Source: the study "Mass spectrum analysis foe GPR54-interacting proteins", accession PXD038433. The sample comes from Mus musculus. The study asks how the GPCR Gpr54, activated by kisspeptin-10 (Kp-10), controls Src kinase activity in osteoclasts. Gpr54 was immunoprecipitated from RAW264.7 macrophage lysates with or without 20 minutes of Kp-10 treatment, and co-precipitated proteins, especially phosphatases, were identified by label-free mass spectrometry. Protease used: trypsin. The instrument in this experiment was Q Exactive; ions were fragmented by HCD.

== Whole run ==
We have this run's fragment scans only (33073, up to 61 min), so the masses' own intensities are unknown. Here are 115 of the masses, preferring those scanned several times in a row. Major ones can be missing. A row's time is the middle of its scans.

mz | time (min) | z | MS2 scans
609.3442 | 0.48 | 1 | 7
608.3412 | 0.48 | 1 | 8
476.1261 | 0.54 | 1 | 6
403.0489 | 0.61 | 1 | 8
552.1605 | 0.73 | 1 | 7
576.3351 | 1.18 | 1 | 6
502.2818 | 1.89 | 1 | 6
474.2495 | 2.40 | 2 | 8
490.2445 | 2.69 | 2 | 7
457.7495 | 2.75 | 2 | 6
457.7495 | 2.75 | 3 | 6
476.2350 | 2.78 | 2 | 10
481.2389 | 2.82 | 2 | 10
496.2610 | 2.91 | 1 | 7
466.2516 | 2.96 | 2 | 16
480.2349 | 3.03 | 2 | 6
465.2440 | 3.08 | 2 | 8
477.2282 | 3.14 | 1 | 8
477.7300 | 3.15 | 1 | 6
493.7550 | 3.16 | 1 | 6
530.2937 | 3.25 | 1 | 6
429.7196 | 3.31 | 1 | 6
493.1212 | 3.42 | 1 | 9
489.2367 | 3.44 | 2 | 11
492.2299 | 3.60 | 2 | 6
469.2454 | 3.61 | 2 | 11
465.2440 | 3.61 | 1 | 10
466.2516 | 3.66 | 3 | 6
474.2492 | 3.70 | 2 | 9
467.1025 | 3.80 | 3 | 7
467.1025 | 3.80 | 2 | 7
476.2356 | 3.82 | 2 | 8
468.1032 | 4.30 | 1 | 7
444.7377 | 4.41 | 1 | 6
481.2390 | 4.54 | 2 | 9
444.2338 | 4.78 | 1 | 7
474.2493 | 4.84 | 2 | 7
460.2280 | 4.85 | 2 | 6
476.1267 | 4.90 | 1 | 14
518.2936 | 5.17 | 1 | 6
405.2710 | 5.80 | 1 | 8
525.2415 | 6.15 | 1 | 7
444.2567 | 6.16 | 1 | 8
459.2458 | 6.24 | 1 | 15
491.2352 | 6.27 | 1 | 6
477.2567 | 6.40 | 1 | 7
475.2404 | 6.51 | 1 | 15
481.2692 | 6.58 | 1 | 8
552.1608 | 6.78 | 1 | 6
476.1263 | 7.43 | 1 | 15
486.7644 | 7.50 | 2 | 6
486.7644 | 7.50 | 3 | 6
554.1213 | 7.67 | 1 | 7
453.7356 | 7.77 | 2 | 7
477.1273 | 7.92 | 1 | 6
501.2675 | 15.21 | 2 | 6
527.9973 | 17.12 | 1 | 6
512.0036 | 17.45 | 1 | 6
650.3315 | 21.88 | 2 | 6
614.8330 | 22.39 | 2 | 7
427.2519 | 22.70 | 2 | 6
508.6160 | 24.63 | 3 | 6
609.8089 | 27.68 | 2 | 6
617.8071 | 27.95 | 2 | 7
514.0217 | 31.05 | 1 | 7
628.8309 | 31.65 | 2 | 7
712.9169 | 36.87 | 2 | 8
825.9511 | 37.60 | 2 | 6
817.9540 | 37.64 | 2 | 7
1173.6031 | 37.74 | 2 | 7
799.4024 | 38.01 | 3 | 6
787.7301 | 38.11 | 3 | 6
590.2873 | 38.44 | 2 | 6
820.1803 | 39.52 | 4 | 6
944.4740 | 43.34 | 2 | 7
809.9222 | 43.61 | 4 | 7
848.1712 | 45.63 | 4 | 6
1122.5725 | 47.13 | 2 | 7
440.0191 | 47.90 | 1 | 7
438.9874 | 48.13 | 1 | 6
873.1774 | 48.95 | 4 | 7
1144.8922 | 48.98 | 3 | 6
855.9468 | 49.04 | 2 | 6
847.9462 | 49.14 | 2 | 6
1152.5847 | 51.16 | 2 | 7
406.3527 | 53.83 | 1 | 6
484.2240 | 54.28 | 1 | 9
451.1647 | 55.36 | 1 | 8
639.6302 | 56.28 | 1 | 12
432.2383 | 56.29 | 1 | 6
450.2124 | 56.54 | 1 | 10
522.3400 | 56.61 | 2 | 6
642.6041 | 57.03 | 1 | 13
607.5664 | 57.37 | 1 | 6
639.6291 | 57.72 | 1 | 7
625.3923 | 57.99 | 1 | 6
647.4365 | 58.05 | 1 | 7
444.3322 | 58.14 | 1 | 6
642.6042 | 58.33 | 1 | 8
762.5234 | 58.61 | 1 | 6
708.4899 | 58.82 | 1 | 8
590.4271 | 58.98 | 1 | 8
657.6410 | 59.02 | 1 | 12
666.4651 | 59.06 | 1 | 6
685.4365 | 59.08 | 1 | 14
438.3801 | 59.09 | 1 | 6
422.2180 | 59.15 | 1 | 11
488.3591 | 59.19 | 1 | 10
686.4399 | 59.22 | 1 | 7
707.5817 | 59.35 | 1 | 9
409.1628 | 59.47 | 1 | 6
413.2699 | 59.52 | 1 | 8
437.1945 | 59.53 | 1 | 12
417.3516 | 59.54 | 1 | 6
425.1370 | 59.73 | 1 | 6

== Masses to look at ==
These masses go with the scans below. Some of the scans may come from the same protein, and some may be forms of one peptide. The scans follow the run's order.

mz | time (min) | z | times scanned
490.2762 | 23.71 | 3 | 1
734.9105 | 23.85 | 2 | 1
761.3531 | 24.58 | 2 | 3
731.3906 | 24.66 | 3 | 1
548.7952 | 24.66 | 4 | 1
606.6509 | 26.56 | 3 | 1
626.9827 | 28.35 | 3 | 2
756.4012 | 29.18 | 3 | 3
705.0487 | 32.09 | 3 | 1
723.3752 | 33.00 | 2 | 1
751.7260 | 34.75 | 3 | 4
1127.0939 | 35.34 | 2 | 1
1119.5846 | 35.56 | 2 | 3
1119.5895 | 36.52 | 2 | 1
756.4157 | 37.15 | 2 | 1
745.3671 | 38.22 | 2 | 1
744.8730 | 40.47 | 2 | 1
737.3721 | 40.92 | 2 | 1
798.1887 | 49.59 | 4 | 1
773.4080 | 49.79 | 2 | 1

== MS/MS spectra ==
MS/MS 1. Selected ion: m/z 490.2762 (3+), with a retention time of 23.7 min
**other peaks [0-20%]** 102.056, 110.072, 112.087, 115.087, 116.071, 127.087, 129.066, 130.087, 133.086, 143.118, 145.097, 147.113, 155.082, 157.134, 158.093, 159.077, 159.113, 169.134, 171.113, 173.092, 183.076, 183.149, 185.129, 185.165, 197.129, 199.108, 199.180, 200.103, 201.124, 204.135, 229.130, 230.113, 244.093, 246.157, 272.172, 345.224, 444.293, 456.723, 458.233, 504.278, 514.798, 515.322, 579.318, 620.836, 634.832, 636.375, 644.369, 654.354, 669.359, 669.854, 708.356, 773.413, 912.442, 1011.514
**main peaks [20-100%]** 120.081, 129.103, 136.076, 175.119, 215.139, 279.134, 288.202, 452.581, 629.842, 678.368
Sequences that fit: {"LPTERVEEAVVAR": "99%"}
From: Ribosome biogenesis regulatory protein homolog (Rrs1, Q9CYH6)
Ion assignments: y1 175.12; y2 246.16; y3 345.22; y4 444.29; y6 644.37; y7 773.41; y9++ 514.80; y10++ 579.32; y11++ 629.84; y12++ 678.37; y12+++ 452.58; y1-NH3 158.09; y2-NH3 229.13; y11-H2O++ 620.84; y12-H2O++ 669.36; y12-NH3++ 669.85; a2 183.15; imm(E) 102.06; imm(R-NH3) 112.09

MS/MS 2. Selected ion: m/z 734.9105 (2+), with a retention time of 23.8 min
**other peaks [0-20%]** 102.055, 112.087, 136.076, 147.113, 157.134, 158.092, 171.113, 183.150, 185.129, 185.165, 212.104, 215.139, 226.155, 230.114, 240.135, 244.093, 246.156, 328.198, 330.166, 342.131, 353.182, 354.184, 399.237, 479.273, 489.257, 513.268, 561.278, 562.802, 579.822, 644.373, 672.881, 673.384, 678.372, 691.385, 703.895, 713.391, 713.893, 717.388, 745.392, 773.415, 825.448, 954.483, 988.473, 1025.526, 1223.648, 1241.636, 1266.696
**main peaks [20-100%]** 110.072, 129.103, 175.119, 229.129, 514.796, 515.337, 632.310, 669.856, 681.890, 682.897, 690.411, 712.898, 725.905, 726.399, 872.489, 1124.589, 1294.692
The same neutral mass as scan 1, in a different charge state and at about the same time. The peaks in common include scan 1's y1, y2, y6, y7, y9++ and y12++.
Sequences that fit: {"LPTERVEEAVVAR": "99%"}
From: Ribosome biogenesis regulatory protein homolog (Rrs1, Q9CYH6)
Ion assignments: y1 175.12; y2 246.16; y5 515.34; y6 644.37; y7 773.42; y8 872.49; y9++ 514.80; y12++ 678.37; b7 825.45; b8 954.48; b9 1025.53; b9++ 513.27; b10 1124.59; b10++ 562.80; b11 1223.65; b12 1294.69; y1-NH3 158.09; y2-NH3 229.13; y3-NH3 328.20; y11-NH3 1241.64; y12-NH3++ 669.86; a2 183.15; precursor-H2O++ 725.91; precursor-NH3++ 726.40; int(AV) 171.11; imm(E) 102.06; imm(R-NH3) 112.09

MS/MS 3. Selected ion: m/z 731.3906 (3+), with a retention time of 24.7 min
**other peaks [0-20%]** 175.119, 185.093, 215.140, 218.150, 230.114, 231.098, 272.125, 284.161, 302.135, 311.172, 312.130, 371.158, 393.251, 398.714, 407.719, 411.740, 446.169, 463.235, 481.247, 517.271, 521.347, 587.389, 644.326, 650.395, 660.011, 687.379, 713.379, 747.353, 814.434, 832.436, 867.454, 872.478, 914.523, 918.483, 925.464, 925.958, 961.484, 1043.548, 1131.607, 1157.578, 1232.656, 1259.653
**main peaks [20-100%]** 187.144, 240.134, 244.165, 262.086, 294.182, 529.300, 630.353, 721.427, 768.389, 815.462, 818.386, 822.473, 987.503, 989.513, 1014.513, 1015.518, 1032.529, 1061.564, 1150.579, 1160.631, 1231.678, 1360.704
Sequences that fit: {"TLKGETTTEAVD[-18.0106]AATAEKVFK": "85%", "something unlisted": "15%"}
From: Immunoglobulin G-binding protein G (spg, P06654, Streptococcus sp.), a common contaminant
Ion assignments: y2 294.18; y3 393.25; y4 521.35; y5 650.40; y6 721.43; y7 822.47; y7++ 411.74; y10 1061.56; y11 1160.63; y12 1231.68; y13 1360.70; y18++ 925.46; y19++ 989.51; y19+++ 660.01; b2 215.14; b5 529.30; b6 630.35; b8 832.44; b9 961.48; b9++ 481.25; b10 1032.53; y10-H2O 1043.55; b7-H2O 713.38; b8-H2O 814.43; b8-H2O++ 407.72; b10-H2O 1014.51; a2 187.14; int(ET) 231.10; int(TEA) 302.14; y18++ iso1 925.96; b10-H2O iso1 1015.52

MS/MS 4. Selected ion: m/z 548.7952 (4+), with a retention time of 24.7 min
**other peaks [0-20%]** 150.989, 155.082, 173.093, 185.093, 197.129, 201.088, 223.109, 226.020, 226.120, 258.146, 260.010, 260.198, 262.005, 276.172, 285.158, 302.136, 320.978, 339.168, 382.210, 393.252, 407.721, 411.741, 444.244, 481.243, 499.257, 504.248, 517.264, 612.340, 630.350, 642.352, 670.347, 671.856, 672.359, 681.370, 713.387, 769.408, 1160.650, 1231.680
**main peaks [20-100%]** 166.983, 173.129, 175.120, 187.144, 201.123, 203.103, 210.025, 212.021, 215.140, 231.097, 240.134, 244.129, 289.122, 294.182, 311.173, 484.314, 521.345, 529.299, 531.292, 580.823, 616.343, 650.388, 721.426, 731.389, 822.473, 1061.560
Same neutral mass as scan 3, at another charge and at about the same time. The peaks in common include that scan's y4, y5, y6, y7, y7++, y10, y11 and y12.
Sequences that fit: {"TLKGETTTEAVD[-18.0106]AATAEKVFK": "85%", "something unlisted": "15%"}
From: Immunoglobulin G-binding protein G (spg, P06654, Streptococcus sp.), a common contaminant
Ion assignments: y2 294.18; y3 393.25; y3++ 197.13; y4 521.35; y5 650.39; y6 721.43; y7 822.47; y7++ 411.74; y10 1061.56; y10++ 531.29; y11 1160.65; y11++ 580.82; y12 1231.68; y12++ 616.34; b2 215.14; b5 529.30; b6 630.35; b7 731.39; b9++ 481.24; y2-H2O 276.17; y13-H2O++ 671.86; y13-NH3++ 672.36; b6-H2O 612.34; b7-H2O 713.39; b8-H2O++ 407.72; a2 187.14; int(AT-H2O) 155.08; int(AT) 173.09; int(TT-H2O) 185.09; int(EA) 201.09; int(TT) 203.10; int(AAT-H2O) 226.12; int(ET) 231.10; int(EK-H2O) 240.13; int(AAT) 244.13; int(EK) 258.15; int(TEA) 302.14; int(AVD[-18.0106]A) 339.17

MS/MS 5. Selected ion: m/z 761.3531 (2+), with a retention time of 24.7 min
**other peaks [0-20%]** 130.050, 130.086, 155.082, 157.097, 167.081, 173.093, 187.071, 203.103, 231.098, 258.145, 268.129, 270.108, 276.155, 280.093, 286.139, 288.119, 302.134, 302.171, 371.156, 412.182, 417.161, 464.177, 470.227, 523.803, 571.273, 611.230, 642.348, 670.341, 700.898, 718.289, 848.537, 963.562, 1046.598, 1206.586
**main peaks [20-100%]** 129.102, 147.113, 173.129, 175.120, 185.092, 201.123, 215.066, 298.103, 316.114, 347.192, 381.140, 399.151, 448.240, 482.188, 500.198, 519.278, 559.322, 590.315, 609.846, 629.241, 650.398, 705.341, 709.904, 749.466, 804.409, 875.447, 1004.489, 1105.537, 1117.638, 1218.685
Sequences that fit: {"[+27.9949]-GETTTEAVDAATAEK": "85%", "something unlisted": "15%"}
From: Immunoglobulin G-binding protein G (spg, P06654, Streptococcus sp.), a common contaminant
Ion assignments: y1 147.11; y2 276.16; y3 347.19; y4 448.24; y5 519.28; y6 590.32; y7 705.34; y8 804.41; y9 875.45; y10 1004.49; y11 1105.54; y12 1206.59; b2 215.07; b3 316.11; b4 417.16; b7 718.29; y1-H2O 129.10; y1-NH3 130.09; y2-H2O 258.15; b3-H2O 298.10; b4-H2O 399.15; b5-H2O 500.20; b6-H2O 629.24; a2 187.07; a3 288.12; int(AT-H2O) 155.08; int(AT) 173.09; int(TT-H2O) 185.09; int(TT) 203.10; int(ET) 231.10; int(AVD) 286.14; int(TEA) 302.13

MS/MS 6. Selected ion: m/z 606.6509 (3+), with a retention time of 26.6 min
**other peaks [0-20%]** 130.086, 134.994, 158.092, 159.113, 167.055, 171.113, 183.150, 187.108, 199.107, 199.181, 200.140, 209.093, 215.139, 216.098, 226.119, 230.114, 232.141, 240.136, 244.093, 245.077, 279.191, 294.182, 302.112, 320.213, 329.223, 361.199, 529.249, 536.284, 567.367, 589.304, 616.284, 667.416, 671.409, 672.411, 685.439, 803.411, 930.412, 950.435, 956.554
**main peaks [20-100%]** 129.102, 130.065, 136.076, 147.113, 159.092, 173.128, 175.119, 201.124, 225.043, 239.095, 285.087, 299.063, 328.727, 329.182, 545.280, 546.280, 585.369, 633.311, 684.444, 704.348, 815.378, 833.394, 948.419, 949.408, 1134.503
Sequences that fit: {"KKTNLVWDEASGQWR": "99%"}
From: Ribosome biogenesis regulatory protein homolog (Rrs1, Q9CYH6)
Ion assignments: y1 175.12; y2 361.20; y4 546.28; y5 633.31; y6 704.35; y7 833.39; y8 948.42; y9 1134.50; b2++ 129.10; b5 585.37; b6 684.44; y1-NH3 158.09; y4-NH3 529.25; y5-NH3 616.28; y7-H2O 815.38; y8-H2O 930.41; b3-NH3++ 171.11; b5-H2O 567.37; b6-NH3 667.42; int(TN) 216.10; int(DE) 245.08; int(WD) 302.11; int(TNL) 329.18; imm(W) 159.09

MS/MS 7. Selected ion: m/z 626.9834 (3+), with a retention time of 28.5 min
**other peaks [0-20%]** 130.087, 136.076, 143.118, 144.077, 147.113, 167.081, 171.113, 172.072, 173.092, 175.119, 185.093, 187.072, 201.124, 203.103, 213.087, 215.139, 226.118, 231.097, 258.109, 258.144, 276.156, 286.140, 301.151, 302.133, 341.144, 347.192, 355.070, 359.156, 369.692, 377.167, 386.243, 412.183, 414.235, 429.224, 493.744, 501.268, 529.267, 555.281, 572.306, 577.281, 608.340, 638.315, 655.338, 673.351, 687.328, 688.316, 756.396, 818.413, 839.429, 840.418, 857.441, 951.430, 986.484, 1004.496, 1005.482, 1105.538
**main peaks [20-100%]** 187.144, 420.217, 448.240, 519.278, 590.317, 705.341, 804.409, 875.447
Against scan 5, this peptide measures about 357.24 Da heavier. Recurring here: scan 5's y2, y3, y4, y5, y6, y7, y8 and y11. Shifted by that mass: that scan's b2 to 572.31 (b5 here), b3 to 673.35 (b6 here).
Sequences that fit: {"TLK[+43.0058]GETTTEAVDAATAEK": "85%", "something unlisted": "15%"}
From: Immunoglobulin G-binding protein G (spg, P06654, Streptococcus sp.), a common contaminant
Ion assignments: y1 147.11; y2 276.16; y3 347.19; y4 448.24; y5 519.28; y6 590.32; y7 705.34; y8 804.41; y11 1105.54; b2 215.14; b3 386.24; b5 572.31; b6 673.35; b8 875.45; b9 1004.50; y1-NH3 130.09; y2-H2O 258.14; y5-H2O 501.27; y7-H2O 687.33; y7-NH3 688.32; b5-NH3 555.28; b6-H2O 655.34; b7-H2O 756.40; b8-H2O 857.44; b8-H2O++ 429.22; b9-H2O 986.48; b9-H2O++ 493.74; b10-H2O++ 529.27; a2 187.14; int(AV-CO) 143.12; int(AV) 171.11; int(AT) 173.09; int(TT-H2O) 185.09; int(GE) 187.07; int(TT) 203.10; int(ET-H2O) 213.09; int(ET) 231.10; int(DAA) 258.11; int(AVD) 286.14; int(TEA) 302.13; int(DAAT) 359.16

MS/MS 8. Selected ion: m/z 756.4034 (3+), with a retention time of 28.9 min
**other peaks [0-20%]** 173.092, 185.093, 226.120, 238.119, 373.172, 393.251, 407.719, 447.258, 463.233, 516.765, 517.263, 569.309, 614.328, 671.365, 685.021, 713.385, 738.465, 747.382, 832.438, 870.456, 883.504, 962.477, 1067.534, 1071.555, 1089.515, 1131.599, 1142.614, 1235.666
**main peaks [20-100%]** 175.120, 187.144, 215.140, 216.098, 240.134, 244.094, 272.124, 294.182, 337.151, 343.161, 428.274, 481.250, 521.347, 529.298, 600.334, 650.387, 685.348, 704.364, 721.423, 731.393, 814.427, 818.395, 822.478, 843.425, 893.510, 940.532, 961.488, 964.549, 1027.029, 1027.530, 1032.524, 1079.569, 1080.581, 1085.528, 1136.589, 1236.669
Relative to scan 4, this peptide measures about 75.04 Da heavier. Shared peaks include that scan's b7, b9++, y2, y3, y4, y5, y6 and y7. Shifted by that mass: that scan's y10 to 1136.59, y11 to 1235.67.
Sequences that fit: {"TLKGETTTEAVD[+57.0215]AATAEKVFK": "90%"}
From: Immunoglobulin G-binding protein G (spg, P06654, Streptococcus sp.), a common contaminant
Ion assignments: y2 294.18; y3 393.25; y4 521.35; y5 650.39; y6 721.42; y7 822.48; y8 893.51; y8++ 447.26; y9 964.55; y10 1136.59; y11 1235.67; y19++ 1027.03; y19+++ 685.02; b2 215.14; b5 529.30; b7 731.39; b8 832.44; b9 961.49; b9++ 481.25; b10 1032.52; b10++ 516.77; b11 1131.60; b7-H2O 713.39; b8-H2O 814.43; b8-H2O++ 407.72; a2 187.14; int(AT) 173.09; int(D[+57.0215]A-CO) 216.10; int(D[+57.0215]A) 244.09; int(VD[+57.0215]) 272.12; int(AVD[+57.0215]) 343.16; int(ATAE) 373.17; b10++ iso1 517.26; y19++ iso1 1027.53

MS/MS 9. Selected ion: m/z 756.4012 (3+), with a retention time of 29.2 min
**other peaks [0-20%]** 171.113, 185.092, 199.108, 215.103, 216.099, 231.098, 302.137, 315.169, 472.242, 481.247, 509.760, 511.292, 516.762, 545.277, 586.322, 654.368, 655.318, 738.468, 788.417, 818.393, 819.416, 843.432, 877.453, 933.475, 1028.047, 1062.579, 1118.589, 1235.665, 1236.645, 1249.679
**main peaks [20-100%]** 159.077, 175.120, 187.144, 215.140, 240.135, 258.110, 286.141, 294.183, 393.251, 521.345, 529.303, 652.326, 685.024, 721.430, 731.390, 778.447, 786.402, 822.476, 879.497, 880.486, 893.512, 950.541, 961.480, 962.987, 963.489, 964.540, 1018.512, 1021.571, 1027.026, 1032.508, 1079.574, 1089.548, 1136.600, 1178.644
Sequences that fit: {"TLKGETTTE[+57.0215]AVDAATAEKVFK": "40%", "TLKGE[+57.0215]TTTEAVDAATAEKVFK": "25%", "something unlisted": "35%"}
These differ only in where the modification sits.
From: Immunoglobulin G-binding protein G (spg, P06654, Streptococcus sp.), a common contaminant, if the peptide is right
Ion assignments under the best match: y2 294.18; y3 393.25; y4 521.35; y6 721.43; y7 822.48; y8 893.51; y9 964.54; y10 1079.57; y11 1178.64; y12 1249.68; y15++ 819.42; y18++ 962.99; y19++ 1027.03; y19+++ 685.02; b2 215.14; b5 529.30; b7 731.39; b9 1018.51; b9++ 509.76; b10 1089.55; b10++ 545.28; b12++ 652.33; b5-H2O 511.29; a2 187.14; int(AV) 171.11; int(VD) 215.10; int(ET) 231.10; int(E[+57.0215]A) 258.11; int(AVD) 286.14; int(TAE) 302.14; int(KGE) 315.17; y18++ iso1 963.49

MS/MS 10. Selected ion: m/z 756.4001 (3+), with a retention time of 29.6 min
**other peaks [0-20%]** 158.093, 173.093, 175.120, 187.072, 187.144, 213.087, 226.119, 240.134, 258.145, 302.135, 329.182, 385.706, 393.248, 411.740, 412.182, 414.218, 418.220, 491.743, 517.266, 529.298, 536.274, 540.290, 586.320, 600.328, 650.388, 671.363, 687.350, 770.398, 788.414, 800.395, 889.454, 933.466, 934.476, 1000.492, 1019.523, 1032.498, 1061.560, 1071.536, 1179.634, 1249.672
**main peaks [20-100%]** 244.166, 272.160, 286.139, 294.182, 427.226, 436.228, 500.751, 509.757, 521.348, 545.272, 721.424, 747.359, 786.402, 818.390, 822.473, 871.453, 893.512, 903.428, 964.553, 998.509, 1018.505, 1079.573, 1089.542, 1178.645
Same precursor as scan 8. A modification may sit on another residue here, which would move the fragments between the two sites. The peaks in common include scan 8's y2, y3, y4, y5, y6, y7, y8 and y9.
Sequences that fit: {"[+57.0215]-TLKGETTTEAVDAATAEKVFK": "55%", "something unlisted": "45%"}
From: Immunoglobulin G-binding protein G (spg, P06654, Streptococcus sp.), a common contaminant, if the peptide is right
Ion assignments: y2 294.18; y3 393.25; y4 521.35; y5 650.39; y6 721.42; y7 822.47; y7++ 411.74; y8 893.51; y9 964.55; y10 1079.57; y10++ 540.29; y11 1178.65; y12 1249.67; y18++ 934.48; y19++ 998.51; b2 272.16; b5 586.32; b7 788.41; b8 889.45; b9 1018.51; b9++ 509.76; b10 1089.54; b10++ 545.27; y10-H2O 1061.56; b7-H2O 770.40; b7-H2O++ 385.71; b8-H2O 871.45; b8-H2O++ 436.23; b9-H2O 1000.49; b9-H2O++ 500.75; b10-H2O 1071.54; b10-H2O++ 536.27; b16-H2O++ 800.40; a2 244.17; int(AT) 173.09; int(GE) 187.07; int(EK-H2O) 240.13; int(EK) 258.15; int(AVD) 286.14; int(TEA) 302.14; int(AEK) 329.18

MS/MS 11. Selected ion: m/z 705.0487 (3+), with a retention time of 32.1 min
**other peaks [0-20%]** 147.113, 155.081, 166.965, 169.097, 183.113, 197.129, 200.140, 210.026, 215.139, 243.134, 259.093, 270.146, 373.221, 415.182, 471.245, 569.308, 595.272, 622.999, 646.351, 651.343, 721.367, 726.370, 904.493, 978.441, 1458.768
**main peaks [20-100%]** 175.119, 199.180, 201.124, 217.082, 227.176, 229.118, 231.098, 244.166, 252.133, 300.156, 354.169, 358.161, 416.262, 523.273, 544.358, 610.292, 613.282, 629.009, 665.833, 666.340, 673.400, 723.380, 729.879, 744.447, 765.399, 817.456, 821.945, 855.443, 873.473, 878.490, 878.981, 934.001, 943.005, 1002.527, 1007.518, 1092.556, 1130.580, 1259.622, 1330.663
Sequences that fit: {"VEELLAKAEQEEAEKLQR": "99%"}
From: Ribosome biogenesis regulatory protein homolog (Rrs1, Q9CYH6)
Ion assignments: y1 175.12; y3 416.26; y4 544.36; y5 673.40; y7 873.47; y8 1002.53; y9 1130.58; y10 1259.62; y11 1330.66; y11++ 665.83; y12 1458.77; y12++ 729.88; y13++ 765.40; y14++ 821.95; y15++ 878.49; y16++ 943.01; y16+++ 629.01; y17++ 1007.52; b2 229.12; b3 358.16; b4 471.25; y12-NH3++ 721.37; y16-H2O++ 934.00; a2 201.12; int(LL-CO) 199.18; int(AK) 200.14; int(EL-CO) 215.14; int(LL) 227.18; int(EE-CO) 231.10; int(EL) 243.13; int(EE) 259.09; y11++ iso1 666.34

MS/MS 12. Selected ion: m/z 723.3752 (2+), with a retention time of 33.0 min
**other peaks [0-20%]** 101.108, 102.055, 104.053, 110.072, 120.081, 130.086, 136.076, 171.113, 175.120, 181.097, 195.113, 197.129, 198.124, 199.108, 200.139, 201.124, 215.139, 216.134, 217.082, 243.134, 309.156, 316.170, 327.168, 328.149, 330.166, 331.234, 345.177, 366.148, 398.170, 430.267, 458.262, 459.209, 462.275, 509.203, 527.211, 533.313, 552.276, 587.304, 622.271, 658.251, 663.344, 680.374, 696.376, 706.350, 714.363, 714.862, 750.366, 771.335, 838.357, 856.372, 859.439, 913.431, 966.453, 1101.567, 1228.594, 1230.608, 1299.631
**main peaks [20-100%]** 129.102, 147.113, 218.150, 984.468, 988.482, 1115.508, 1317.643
Sequences that fit: {"KSEIEYYAMLAK": "99%"}
From: Large ribosomal subunit protein eL30 (Rpl30, P62889)
Ion assignments: y1 147.11; y2 218.15; y3 331.23; y4 462.28; y5 533.31; y6 696.38; y7 859.44; y8 988.48; y9 1101.57; y10 1230.61; y11 1317.64; b2 216.13; b3 345.18; b4 458.26; b5 587.30; b6 750.37; b7 913.43; b8 984.47; b9 1115.51; b10 1228.59; b11 1299.63; y1-H2O 129.10; y1-NH3 130.09; y2-H2O 200.14; y2-NH3 201.12; b2-H2O 198.12; b2-NH3 199.11; b3-H2O 327.17; b3-NH3 328.15; b8-H2O 966.45; a1 101.11; a4 430.27; precursor-H2O++ 714.36; precursor-NH3++ 714.86; int(EI-CO) 215.14; int(SE) 217.08; int(EI) 243.13; int(AML) 316.17; int(SEI) 330.17; int(YAM) 366.15; int(YYA) 398.17; int(SEIE) 459.21; int(EYYA) 527.21; imm(E) 102.06; imm(M) 104.05; imm(Y) 136.08

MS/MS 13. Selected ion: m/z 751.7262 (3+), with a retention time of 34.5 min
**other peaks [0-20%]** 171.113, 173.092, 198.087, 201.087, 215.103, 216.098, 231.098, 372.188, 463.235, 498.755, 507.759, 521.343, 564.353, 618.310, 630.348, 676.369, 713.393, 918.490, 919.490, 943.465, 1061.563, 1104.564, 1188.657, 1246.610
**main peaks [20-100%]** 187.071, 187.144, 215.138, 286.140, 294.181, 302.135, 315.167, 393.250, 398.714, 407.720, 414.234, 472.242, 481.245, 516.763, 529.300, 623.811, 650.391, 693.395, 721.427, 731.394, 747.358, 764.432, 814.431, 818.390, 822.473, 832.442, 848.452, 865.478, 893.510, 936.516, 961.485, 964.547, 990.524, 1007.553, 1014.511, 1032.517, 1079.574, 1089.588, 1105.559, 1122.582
Relative to scan 8, this peptide measures about 14.03 Da lighter. Recurring here: scan 8's b7, b8, b9, b9++, b10, b10++, y2 and y3. Moved by the same mass: scan 8's y10 to 1122.58.
Sequences that fit: {"TLKGETTTEAVDAATAEK[+43.0058]VFK": "90%"}
From: Immunoglobulin G-binding protein G (spg, P06654, Streptococcus sp.), a common contaminant
Ion assignments: y2 294.18; y3 393.25; y4 564.35; y5 693.40; y6 764.43; y7 865.48; y8 936.52; y9 1007.55; y10 1122.58; b2 215.14; b5 529.30; b6 630.35; b7 731.39; b8 832.44; b9 961.49; b9++ 481.25; b10 1032.52; b10++ 516.76; b12 1246.61; b12++ 623.81; y5-NH3 676.37; y7-NH3 848.45; y8-NH3 919.49; y9-NH3 990.52; y10-H2O 1104.56; y10-NH3 1105.56; b8-H2O 814.43; b8-H2O++ 407.72; b9-H2O 943.47; b9-H2O++ 472.24; b10-H2O 1014.51; b10-H2O++ 507.76; a2 187.14; int(AV) 171.11; int(AT) 173.09; int(GE) 187.07; int(EA) 201.09; int(VD) 215.10; int(ET) 231.10; int(AVD) 286.14; int(TEA) 302.14; int(KGE) 315.17; int(AEK[+43.0058]) 372.19

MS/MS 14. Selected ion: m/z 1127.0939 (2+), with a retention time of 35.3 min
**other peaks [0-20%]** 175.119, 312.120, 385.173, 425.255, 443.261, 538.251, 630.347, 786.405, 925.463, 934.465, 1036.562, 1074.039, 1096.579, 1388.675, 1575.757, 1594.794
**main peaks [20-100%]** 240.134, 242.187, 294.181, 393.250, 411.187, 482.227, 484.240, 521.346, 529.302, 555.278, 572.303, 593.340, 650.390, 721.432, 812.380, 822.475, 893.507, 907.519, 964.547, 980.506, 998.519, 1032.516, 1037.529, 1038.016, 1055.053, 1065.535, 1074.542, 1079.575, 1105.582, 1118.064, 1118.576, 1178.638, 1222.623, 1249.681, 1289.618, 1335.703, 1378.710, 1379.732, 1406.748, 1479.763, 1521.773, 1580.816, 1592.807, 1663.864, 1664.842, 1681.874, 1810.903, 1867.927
Relative to scan 8, this peptide measures about 14.02 Da lighter. Shared peaks include scan 8's y2, y3, y4, y5, y6, y7, y8 and y9.
Sequences that fit: {"[+43.0058]-TLKGETTTEAVDAATAEKVFK": "90%"}
From: Immunoglobulin G-binding protein G (spg, P06654, Streptococcus sp.), a common contaminant
Ion assignments: y2 294.18; y3 393.25; y4 521.35; y5 650.39; y6 721.43; y7 822.48; y8 893.51; y9 964.55; y10 1079.58; y11 1178.64; y12 1249.68; y13 1378.71; y14 1479.76; y15 1580.82; y16 1681.87; y17 1810.90; y18 1867.93; y18++ 934.47; y19++ 998.52; y20++ 1055.05; b4 443.26; b5 572.30; b12 1289.62; b19++ 980.51; y16-H2O 1663.86; y16-NH3 1664.84; y18-H2O++ 925.46; b2-H2O 240.13; b4-H2O 425.26; b5-NH3 555.28; precursor-H2O++ 1118.06; precursor-NH3++ 1118.58; int(LK) 242.19

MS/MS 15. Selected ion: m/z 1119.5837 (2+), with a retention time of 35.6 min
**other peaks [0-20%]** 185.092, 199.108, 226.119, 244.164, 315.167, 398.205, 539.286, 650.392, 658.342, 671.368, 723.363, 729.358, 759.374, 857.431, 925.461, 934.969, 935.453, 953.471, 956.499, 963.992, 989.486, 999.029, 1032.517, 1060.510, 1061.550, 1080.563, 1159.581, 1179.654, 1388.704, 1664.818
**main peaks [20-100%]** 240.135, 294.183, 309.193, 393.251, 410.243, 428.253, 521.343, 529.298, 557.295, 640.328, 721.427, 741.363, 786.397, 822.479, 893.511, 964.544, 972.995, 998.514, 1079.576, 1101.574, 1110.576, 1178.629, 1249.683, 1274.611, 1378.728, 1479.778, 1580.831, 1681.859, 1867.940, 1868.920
Against scan 8, the neutral mass is about 29.04 Da lighter. Shared peaks include that scan's y2, y3, y4, y5, y6, y7, y8 and y9.
Sequences that fit: {"[+27.9949]-TLKGETTTEAVDAATAEKVFK": "90%"}
From: Immunoglobulin G-binding protein G (spg, P06654, Streptococcus sp.), a common contaminant
Ion assignments: y2 294.18; y3 393.25; y4 521.34; y5 650.39; y6 721.43; y7 822.48; y8 893.51; y9 964.54; y10 1079.58; y11 1178.63; y12 1249.68; y13 1378.73; y14 1479.78; y15 1580.83; y16 1681.86; y18 1867.94; y19++ 998.51; b4 428.25; b5 557.30; b6 658.34; b9 989.49; b10 1060.51; b11 1159.58; b12 1274.61; b19++ 973.00; y10-H2O 1061.55; y16-NH3 1664.82; y18-H2O++ 925.46; b4-H2O 410.24; b5-H2O 539.29; b6-H2O 640.33; b19-H2O++ 963.99; a5 529.30; a10 1032.52; precursor-H2O++ 1110.58; int(KGE) 315.17

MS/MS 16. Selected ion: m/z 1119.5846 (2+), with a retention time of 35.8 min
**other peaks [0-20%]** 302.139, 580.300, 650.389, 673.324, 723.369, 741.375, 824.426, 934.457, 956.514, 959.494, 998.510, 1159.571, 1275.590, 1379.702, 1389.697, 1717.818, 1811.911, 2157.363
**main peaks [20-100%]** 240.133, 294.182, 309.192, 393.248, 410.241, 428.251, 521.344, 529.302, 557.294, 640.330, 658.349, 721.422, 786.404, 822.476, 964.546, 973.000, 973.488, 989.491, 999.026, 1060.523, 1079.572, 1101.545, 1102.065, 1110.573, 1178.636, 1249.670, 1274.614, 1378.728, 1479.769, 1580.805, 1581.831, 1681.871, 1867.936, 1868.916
Same precursor as scan 15 and at about the same time. The peaks in common include scan 15's y11, y12, y13, y14, y15, y16, y18 and y19++.
Sequences that fit: {"[+27.9949]-TLKGETTTEAVDAATAEKVFK": "90%"}
From: Immunoglobulin G-binding protein G (spg, P06654, Streptococcus sp.), a common contaminant
Ion assignments: y2 294.18; y3 393.25; y4 521.34; y5 650.39; y6 721.42; y7 822.48; y9 964.55; y10 1079.57; y11 1178.64; y12 1249.67; y13 1378.73; y14 1479.77; y15 1580.81; y16 1681.87; y18 1867.94; y18++ 934.46; y19++ 998.51; b4 428.25; b5 557.29; b6 658.35; b9 989.49; b10 1060.52; b11 1159.57; b11++ 580.30; b12 1274.61; b13++ 673.32; b17 1717.82; b19++ 973.00; b4-H2O 410.24; b6-H2O 640.33; b7-H2O 741.38; a5 529.30; precursor-H2O++ 1110.57

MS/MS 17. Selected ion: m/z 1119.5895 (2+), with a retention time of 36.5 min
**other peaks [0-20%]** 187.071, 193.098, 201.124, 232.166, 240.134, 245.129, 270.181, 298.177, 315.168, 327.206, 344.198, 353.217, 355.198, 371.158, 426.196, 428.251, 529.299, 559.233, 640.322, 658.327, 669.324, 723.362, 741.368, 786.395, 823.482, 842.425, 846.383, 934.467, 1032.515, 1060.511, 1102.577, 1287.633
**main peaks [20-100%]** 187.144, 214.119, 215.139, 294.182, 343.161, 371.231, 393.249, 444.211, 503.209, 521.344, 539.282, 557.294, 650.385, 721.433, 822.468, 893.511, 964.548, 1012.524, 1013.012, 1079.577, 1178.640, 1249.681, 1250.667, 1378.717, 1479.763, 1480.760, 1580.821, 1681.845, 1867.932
Same precursor as scan 16. A modification may sit on another residue here, which would move the fragments between the two sites. Shared peaks include scan 16's y11, y12, y13, y14, y15, y16, y18 and y18++.
Sequences that fit: {"TLK[+27.9949]GETTTEAVDAATAEKVFK": "90%"}
From: Immunoglobulin G-binding protein G (spg, P06654, Streptococcus sp.), a common contaminant
Ion assignments: y2 294.18; y3 393.25; y4 521.34; y5 650.39; y6 721.43; y7 822.47; y8 893.51; y9 964.55; y10 1079.58; y11 1178.64; y12 1249.68; y13 1378.72; y14 1479.76; y15 1580.82; y16 1681.85; y18 1867.93; y18++ 934.47; y19++ 1012.52; b2 215.14; b3 371.23; b4 428.25; b5 557.29; b10 1060.51; b3-H2O 353.22; b5-H2O 539.28; b6-H2O 640.32; b7-H2O 741.37; b8-H2O 842.43; a2 187.14; a5 529.30; int(GE) 187.07; int(K[+27.9949]G) 214.12; int(LK[+27.9949]) 270.18; int(AATA) 315.17; int(LK[+27.9949]G) 327.21; int(K[+27.9949]GE) 343.16; int(K[+27.9949]GET) 444.21; y14 iso1 1480.76

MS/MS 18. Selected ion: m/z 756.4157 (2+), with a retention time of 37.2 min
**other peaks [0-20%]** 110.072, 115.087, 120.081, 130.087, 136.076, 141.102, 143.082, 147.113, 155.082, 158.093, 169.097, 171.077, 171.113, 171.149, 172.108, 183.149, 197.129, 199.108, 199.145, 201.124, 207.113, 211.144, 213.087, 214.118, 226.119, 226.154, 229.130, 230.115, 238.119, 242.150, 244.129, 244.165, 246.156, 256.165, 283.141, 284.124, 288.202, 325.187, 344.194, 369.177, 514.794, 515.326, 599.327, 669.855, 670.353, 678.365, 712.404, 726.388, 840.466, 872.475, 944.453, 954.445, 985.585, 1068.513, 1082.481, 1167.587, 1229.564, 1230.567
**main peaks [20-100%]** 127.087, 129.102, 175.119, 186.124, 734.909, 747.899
Compared with scan 1, the neutral mass is about 43.01 Da heavier. Shared peaks include scan 1's y1, y2, y9++ and y12++.
Sequences that fit: {"[+43.0058]-LPTERVEEAVVAR": "85%", "something unlisted": "15%"}
From: Ribosome biogenesis regulatory protein homolog (Rrs1, Q9CYH6)
Ion assignments: y1 175.12; y2 246.16; y5 515.33; y8 872.48; y9++ 514.79; y12++ 678.37; b9 1068.51; b10 1167.59; y1-NH3 158.09; y2-NH3 229.13; y12-NH3++ 669.86; a1 129.10; a2 226.15; precursor-NH3++ 747.90; y12-NH3++ iso1 670.35

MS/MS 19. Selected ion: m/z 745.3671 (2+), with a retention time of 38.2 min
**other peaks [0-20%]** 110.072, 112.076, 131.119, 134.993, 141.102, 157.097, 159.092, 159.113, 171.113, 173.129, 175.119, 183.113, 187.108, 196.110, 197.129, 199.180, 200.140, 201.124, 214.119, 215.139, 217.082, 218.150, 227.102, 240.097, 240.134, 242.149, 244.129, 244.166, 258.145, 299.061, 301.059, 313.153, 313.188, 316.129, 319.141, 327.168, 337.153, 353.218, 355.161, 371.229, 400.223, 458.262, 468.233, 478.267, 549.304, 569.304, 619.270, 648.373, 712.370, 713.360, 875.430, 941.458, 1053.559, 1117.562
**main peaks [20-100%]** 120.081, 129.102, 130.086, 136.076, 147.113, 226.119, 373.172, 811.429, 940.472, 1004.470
Sequences that fit: {"[+27.9949]-KSEIEYYAM[+15.9949]LAK": "80%", "K[+27.9949]SEIEYYAM[+15.9949]LAK": "5%"}
These differ only in where the modification sits.
From: Large ribosomal subunit protein eL30 (Rpl30, P62889)
Ion assignments under the best match: y1 147.11; y2 218.15; y4 478.27; y5 549.30; y6 712.37; y7 875.43; y8 1004.47; y9 1117.56; b1 157.10; b2 244.13; b3 373.17; y1-NH3 130.09; y2-H2O 200.14; y2-NH3 201.12; y6-CH4SO 648.37; y7-CH4SO 811.43; y8-CH4SO 940.47; y9-CH4SO 1053.56; b2-H2O 226.12; b2-NH3 227.10; b3-H2O 355.16; a1 129.10; int(SE) 217.08; imm(Y) 136.08

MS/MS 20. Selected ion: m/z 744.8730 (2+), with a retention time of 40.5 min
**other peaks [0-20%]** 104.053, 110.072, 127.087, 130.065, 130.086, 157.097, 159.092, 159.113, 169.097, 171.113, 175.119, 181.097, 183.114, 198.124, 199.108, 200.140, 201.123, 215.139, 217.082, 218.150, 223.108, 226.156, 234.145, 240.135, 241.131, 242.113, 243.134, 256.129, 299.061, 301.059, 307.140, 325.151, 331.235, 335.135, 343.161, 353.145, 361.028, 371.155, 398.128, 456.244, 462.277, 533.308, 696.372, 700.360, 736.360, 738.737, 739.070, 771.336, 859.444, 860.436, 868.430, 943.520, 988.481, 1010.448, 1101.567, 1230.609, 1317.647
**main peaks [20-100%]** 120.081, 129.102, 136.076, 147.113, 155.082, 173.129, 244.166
Relative to scan 12, the neutral mass is about 43.00 Da heavier. The peaks in common include that scan's y4, y5, y6, y7, y8, y9, y10 and y11.
Sequences that fit: {"[+43.0058]-KSEIEYYAMLAK": "90%"}
From: Large ribosomal subunit protein eL30 (Rpl30, P62889)
Ion assignments: y1 147.11; y2 218.15; y3 331.24; y4 462.28; y5 533.31; y6 696.37; y7 859.44; y8 988.48; y9 1101.57; y10 1230.61; y11 1317.65; y1-H2O 129.10; y1-NH3 130.09; y2-H2O 200.14; y2-NH3 201.12; b2-H2O 241.13; b2-NH3 242.11; b3-NH3 371.16; b8-NH3 1010.45; precursor-NH3++ 736.36; imm(M) 104.05; imm(Y) 136.08

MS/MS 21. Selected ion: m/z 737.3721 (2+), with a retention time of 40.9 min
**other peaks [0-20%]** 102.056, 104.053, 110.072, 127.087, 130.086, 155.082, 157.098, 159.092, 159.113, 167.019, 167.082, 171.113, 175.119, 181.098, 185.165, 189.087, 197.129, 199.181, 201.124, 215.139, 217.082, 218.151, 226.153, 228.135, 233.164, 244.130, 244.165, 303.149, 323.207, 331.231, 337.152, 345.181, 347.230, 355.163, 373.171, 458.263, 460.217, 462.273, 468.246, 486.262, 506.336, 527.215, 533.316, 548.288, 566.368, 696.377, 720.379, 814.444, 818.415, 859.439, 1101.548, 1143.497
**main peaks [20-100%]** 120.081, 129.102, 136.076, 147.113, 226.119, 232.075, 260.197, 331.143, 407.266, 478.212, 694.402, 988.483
Compared with scan 12, the neutral mass is about 27.99 Da heavier. Shared peaks include that scan's y2, y3, y4, y5, y6, y7, y8 and y9. Moved by the same mass: scan 12's b2 to 244.13, b3 to 373.17, b4 to 486.26, b9 to 1143.50.
Sequences that fit: {"[+27.9949]-KSEIEYYAMLAK": "70%", "K[+27.9949]SEIEYYAMLAK": "15%"}
These differ only in where the modification sits.
From: Large ribosomal subunit protein eL30 (Rpl30, P62889)
Ion assignments under the best match: y1 147.11; y2 218.15; y3 331.23; y4 462.27; y5 533.32; y6 696.38; y7 859.44; y8 988.48; y9 1101.55; b1 157.10; b2 244.13; b3 373.17; b4 486.26; b9 1143.50; y1-NH3 130.09; y2-NH3 201.12; b2-H2O 226.12; b3-H2O 355.16; b4-H2O 468.25; a1 129.10; a3 345.18; a4 458.26; int(SE-CO) 189.09; int(SE) 217.08; int(EYYA) 527.22; imm(E) 102.06; imm(M) 104.05; imm(Y) 136.08

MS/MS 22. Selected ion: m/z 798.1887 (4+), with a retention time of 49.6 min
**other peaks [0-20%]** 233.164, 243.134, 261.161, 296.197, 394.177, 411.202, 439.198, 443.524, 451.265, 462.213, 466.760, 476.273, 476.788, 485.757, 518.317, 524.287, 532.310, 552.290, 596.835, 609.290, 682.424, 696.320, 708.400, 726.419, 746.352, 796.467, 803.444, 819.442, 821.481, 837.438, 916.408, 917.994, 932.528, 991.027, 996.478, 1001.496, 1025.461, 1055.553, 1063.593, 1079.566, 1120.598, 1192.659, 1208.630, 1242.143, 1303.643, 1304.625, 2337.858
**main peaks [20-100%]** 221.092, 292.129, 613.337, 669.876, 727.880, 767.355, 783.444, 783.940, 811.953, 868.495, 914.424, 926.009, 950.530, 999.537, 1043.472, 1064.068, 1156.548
Sequences that fit: {"ITVHKELELEFDLGNLLASDRNPPTVLR": "99%"}
From: Ribosome biogenesis regulatory protein homolog (Rrs1, Q9CYH6)
Ion assignments: y6 682.42; y7 796.47; y8++ 476.79; y11++ 613.34; y12++ 669.88; y13++ 726.42; y14++ 783.44; y15++ 811.95; y16++ 868.50; y17++ 926.01; y18++ 999.54; y19++ 1064.07; y20++ 1120.60; b4 451.27; b6 708.40; b7 821.48; b8 950.53; b9++ 532.31; b10 1192.66; b10++ 596.84; b12++ 727.88; y11-NH3 1208.63; y15-NH3++ 803.44; y18-NH3++ 991.03; y19-NH3++ 1055.55; b3-H2O 296.20; b8-H2O 932.53; b8-H2O++ 466.76; int(EL) 243.13; y14++ iso1 783.94

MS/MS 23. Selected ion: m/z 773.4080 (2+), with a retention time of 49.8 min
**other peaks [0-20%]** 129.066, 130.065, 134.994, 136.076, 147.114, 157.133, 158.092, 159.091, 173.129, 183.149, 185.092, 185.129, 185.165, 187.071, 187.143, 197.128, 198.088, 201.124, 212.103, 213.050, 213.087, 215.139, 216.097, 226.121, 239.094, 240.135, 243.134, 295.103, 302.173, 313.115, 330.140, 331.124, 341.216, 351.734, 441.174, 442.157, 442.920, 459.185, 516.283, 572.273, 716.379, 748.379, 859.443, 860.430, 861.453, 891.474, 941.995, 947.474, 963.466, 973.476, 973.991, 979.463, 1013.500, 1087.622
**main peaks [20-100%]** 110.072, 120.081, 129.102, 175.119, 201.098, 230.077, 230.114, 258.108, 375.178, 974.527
Sequences that fit: {"DNTQLLINQLW[+31.9898]R": "85%", "something unlisted": "15%"}
From: Ribosome biogenesis regulatory protein homolog (Rrs1, Q9CYH6)
Ion assignments: y1 175.12; y5 748.38; y6 861.45; y7 974.53; y8 1087.62; b2 230.08; b3 331.12; b4 459.19; b5 572.27; y1-NH3 158.09; y2-H2O 375.18; b2-NH3 213.05; b3-H2O 313.12; b4-H2O 441.17; b4-NH3 442.16; int(LIN) 341.22; imm(W) 159.09

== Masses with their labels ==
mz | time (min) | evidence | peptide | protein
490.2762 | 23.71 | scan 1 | LPTERVEEAVVAR | Rrs1
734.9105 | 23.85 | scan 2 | LPTERVEEAVVAR | Rrs1
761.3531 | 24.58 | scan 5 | [+27.9949]-GETTTEAVDAATAEK | spg of Streptococcus sp., a contaminant
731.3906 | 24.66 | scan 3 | TLKGETTTEAVD[-18.0106]AATAEKVFK | spg of Streptococcus sp., a contaminant
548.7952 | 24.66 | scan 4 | TLKGETTTEAVD[-18.0106]AATAEKVFK | spg of Streptococcus sp., a contaminant
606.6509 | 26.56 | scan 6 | KKTNLVWDEASGQWR | Rrs1
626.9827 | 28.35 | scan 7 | TLK[+43.0058]GETTTEAVDAATAEK | spg of Streptococcus sp., a contaminant
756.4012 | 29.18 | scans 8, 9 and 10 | TLKGETTTEAVD[+57.0215]AATAEKVFK | spg of Streptococcus sp., a contaminant
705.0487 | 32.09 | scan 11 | VEELLAKAEQEEAEKLQR | Rrs1
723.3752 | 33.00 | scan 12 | KSEIEYYAMLAK | Rpl30
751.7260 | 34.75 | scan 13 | TLKGETTTEAVDAATAEK[+43.0058]VFK | spg of Streptococcus sp., a contaminant
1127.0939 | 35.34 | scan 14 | [+43.0058]-TLKGETTTEAVDAATAEKVFK | spg of Streptococcus sp., a contaminant
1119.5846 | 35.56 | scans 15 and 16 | [+27.9949]-TLKGETTTEAVDAATAEKVFK | spg of Streptococcus sp., a contaminant
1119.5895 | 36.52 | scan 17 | TLK[+27.9949]GETTTEAVDAATAEKVFK | spg of Streptococcus sp., a contaminant
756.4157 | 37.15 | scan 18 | [+43.0058]-LPTERVEEAVVAR | Rrs1
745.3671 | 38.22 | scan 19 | [+27.9949]-KSEIEYYAM[+15.9949]LAK (site uncertain) | Rpl30
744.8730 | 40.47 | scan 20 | [+43.0058]-KSEIEYYAMLAK | Rpl30
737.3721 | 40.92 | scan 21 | [+27.9949]-KSEIEYYAMLAK (site uncertain) | Rpl30
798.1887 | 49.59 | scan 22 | ITVHKELELEFDLGNLLASDRNPPTVLR | Rrs1
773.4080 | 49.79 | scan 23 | DNTQLLINQLW[+31.9898]R | Rrs1

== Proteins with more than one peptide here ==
- Scans 1, 2, 6, 11, 18, 22 and 23: 5 peptides of Ribosome biogenesis regulatory protein homolog (Rrs1, Q9CYH6). These scans cover residues 6-51, 67-91 and 127-141 of its 365 residues.
- Scans 3, 4, 5, 7, 8, 13, 14, 15, 16 and 17: 3 peptides of Immunoglobulin G-binding protein G (spg, P06654, Streptococcus sp.), a common contaminant. These scans cover residues 237-257 of its 448 residues. Scans 9 and 10 may belong here too.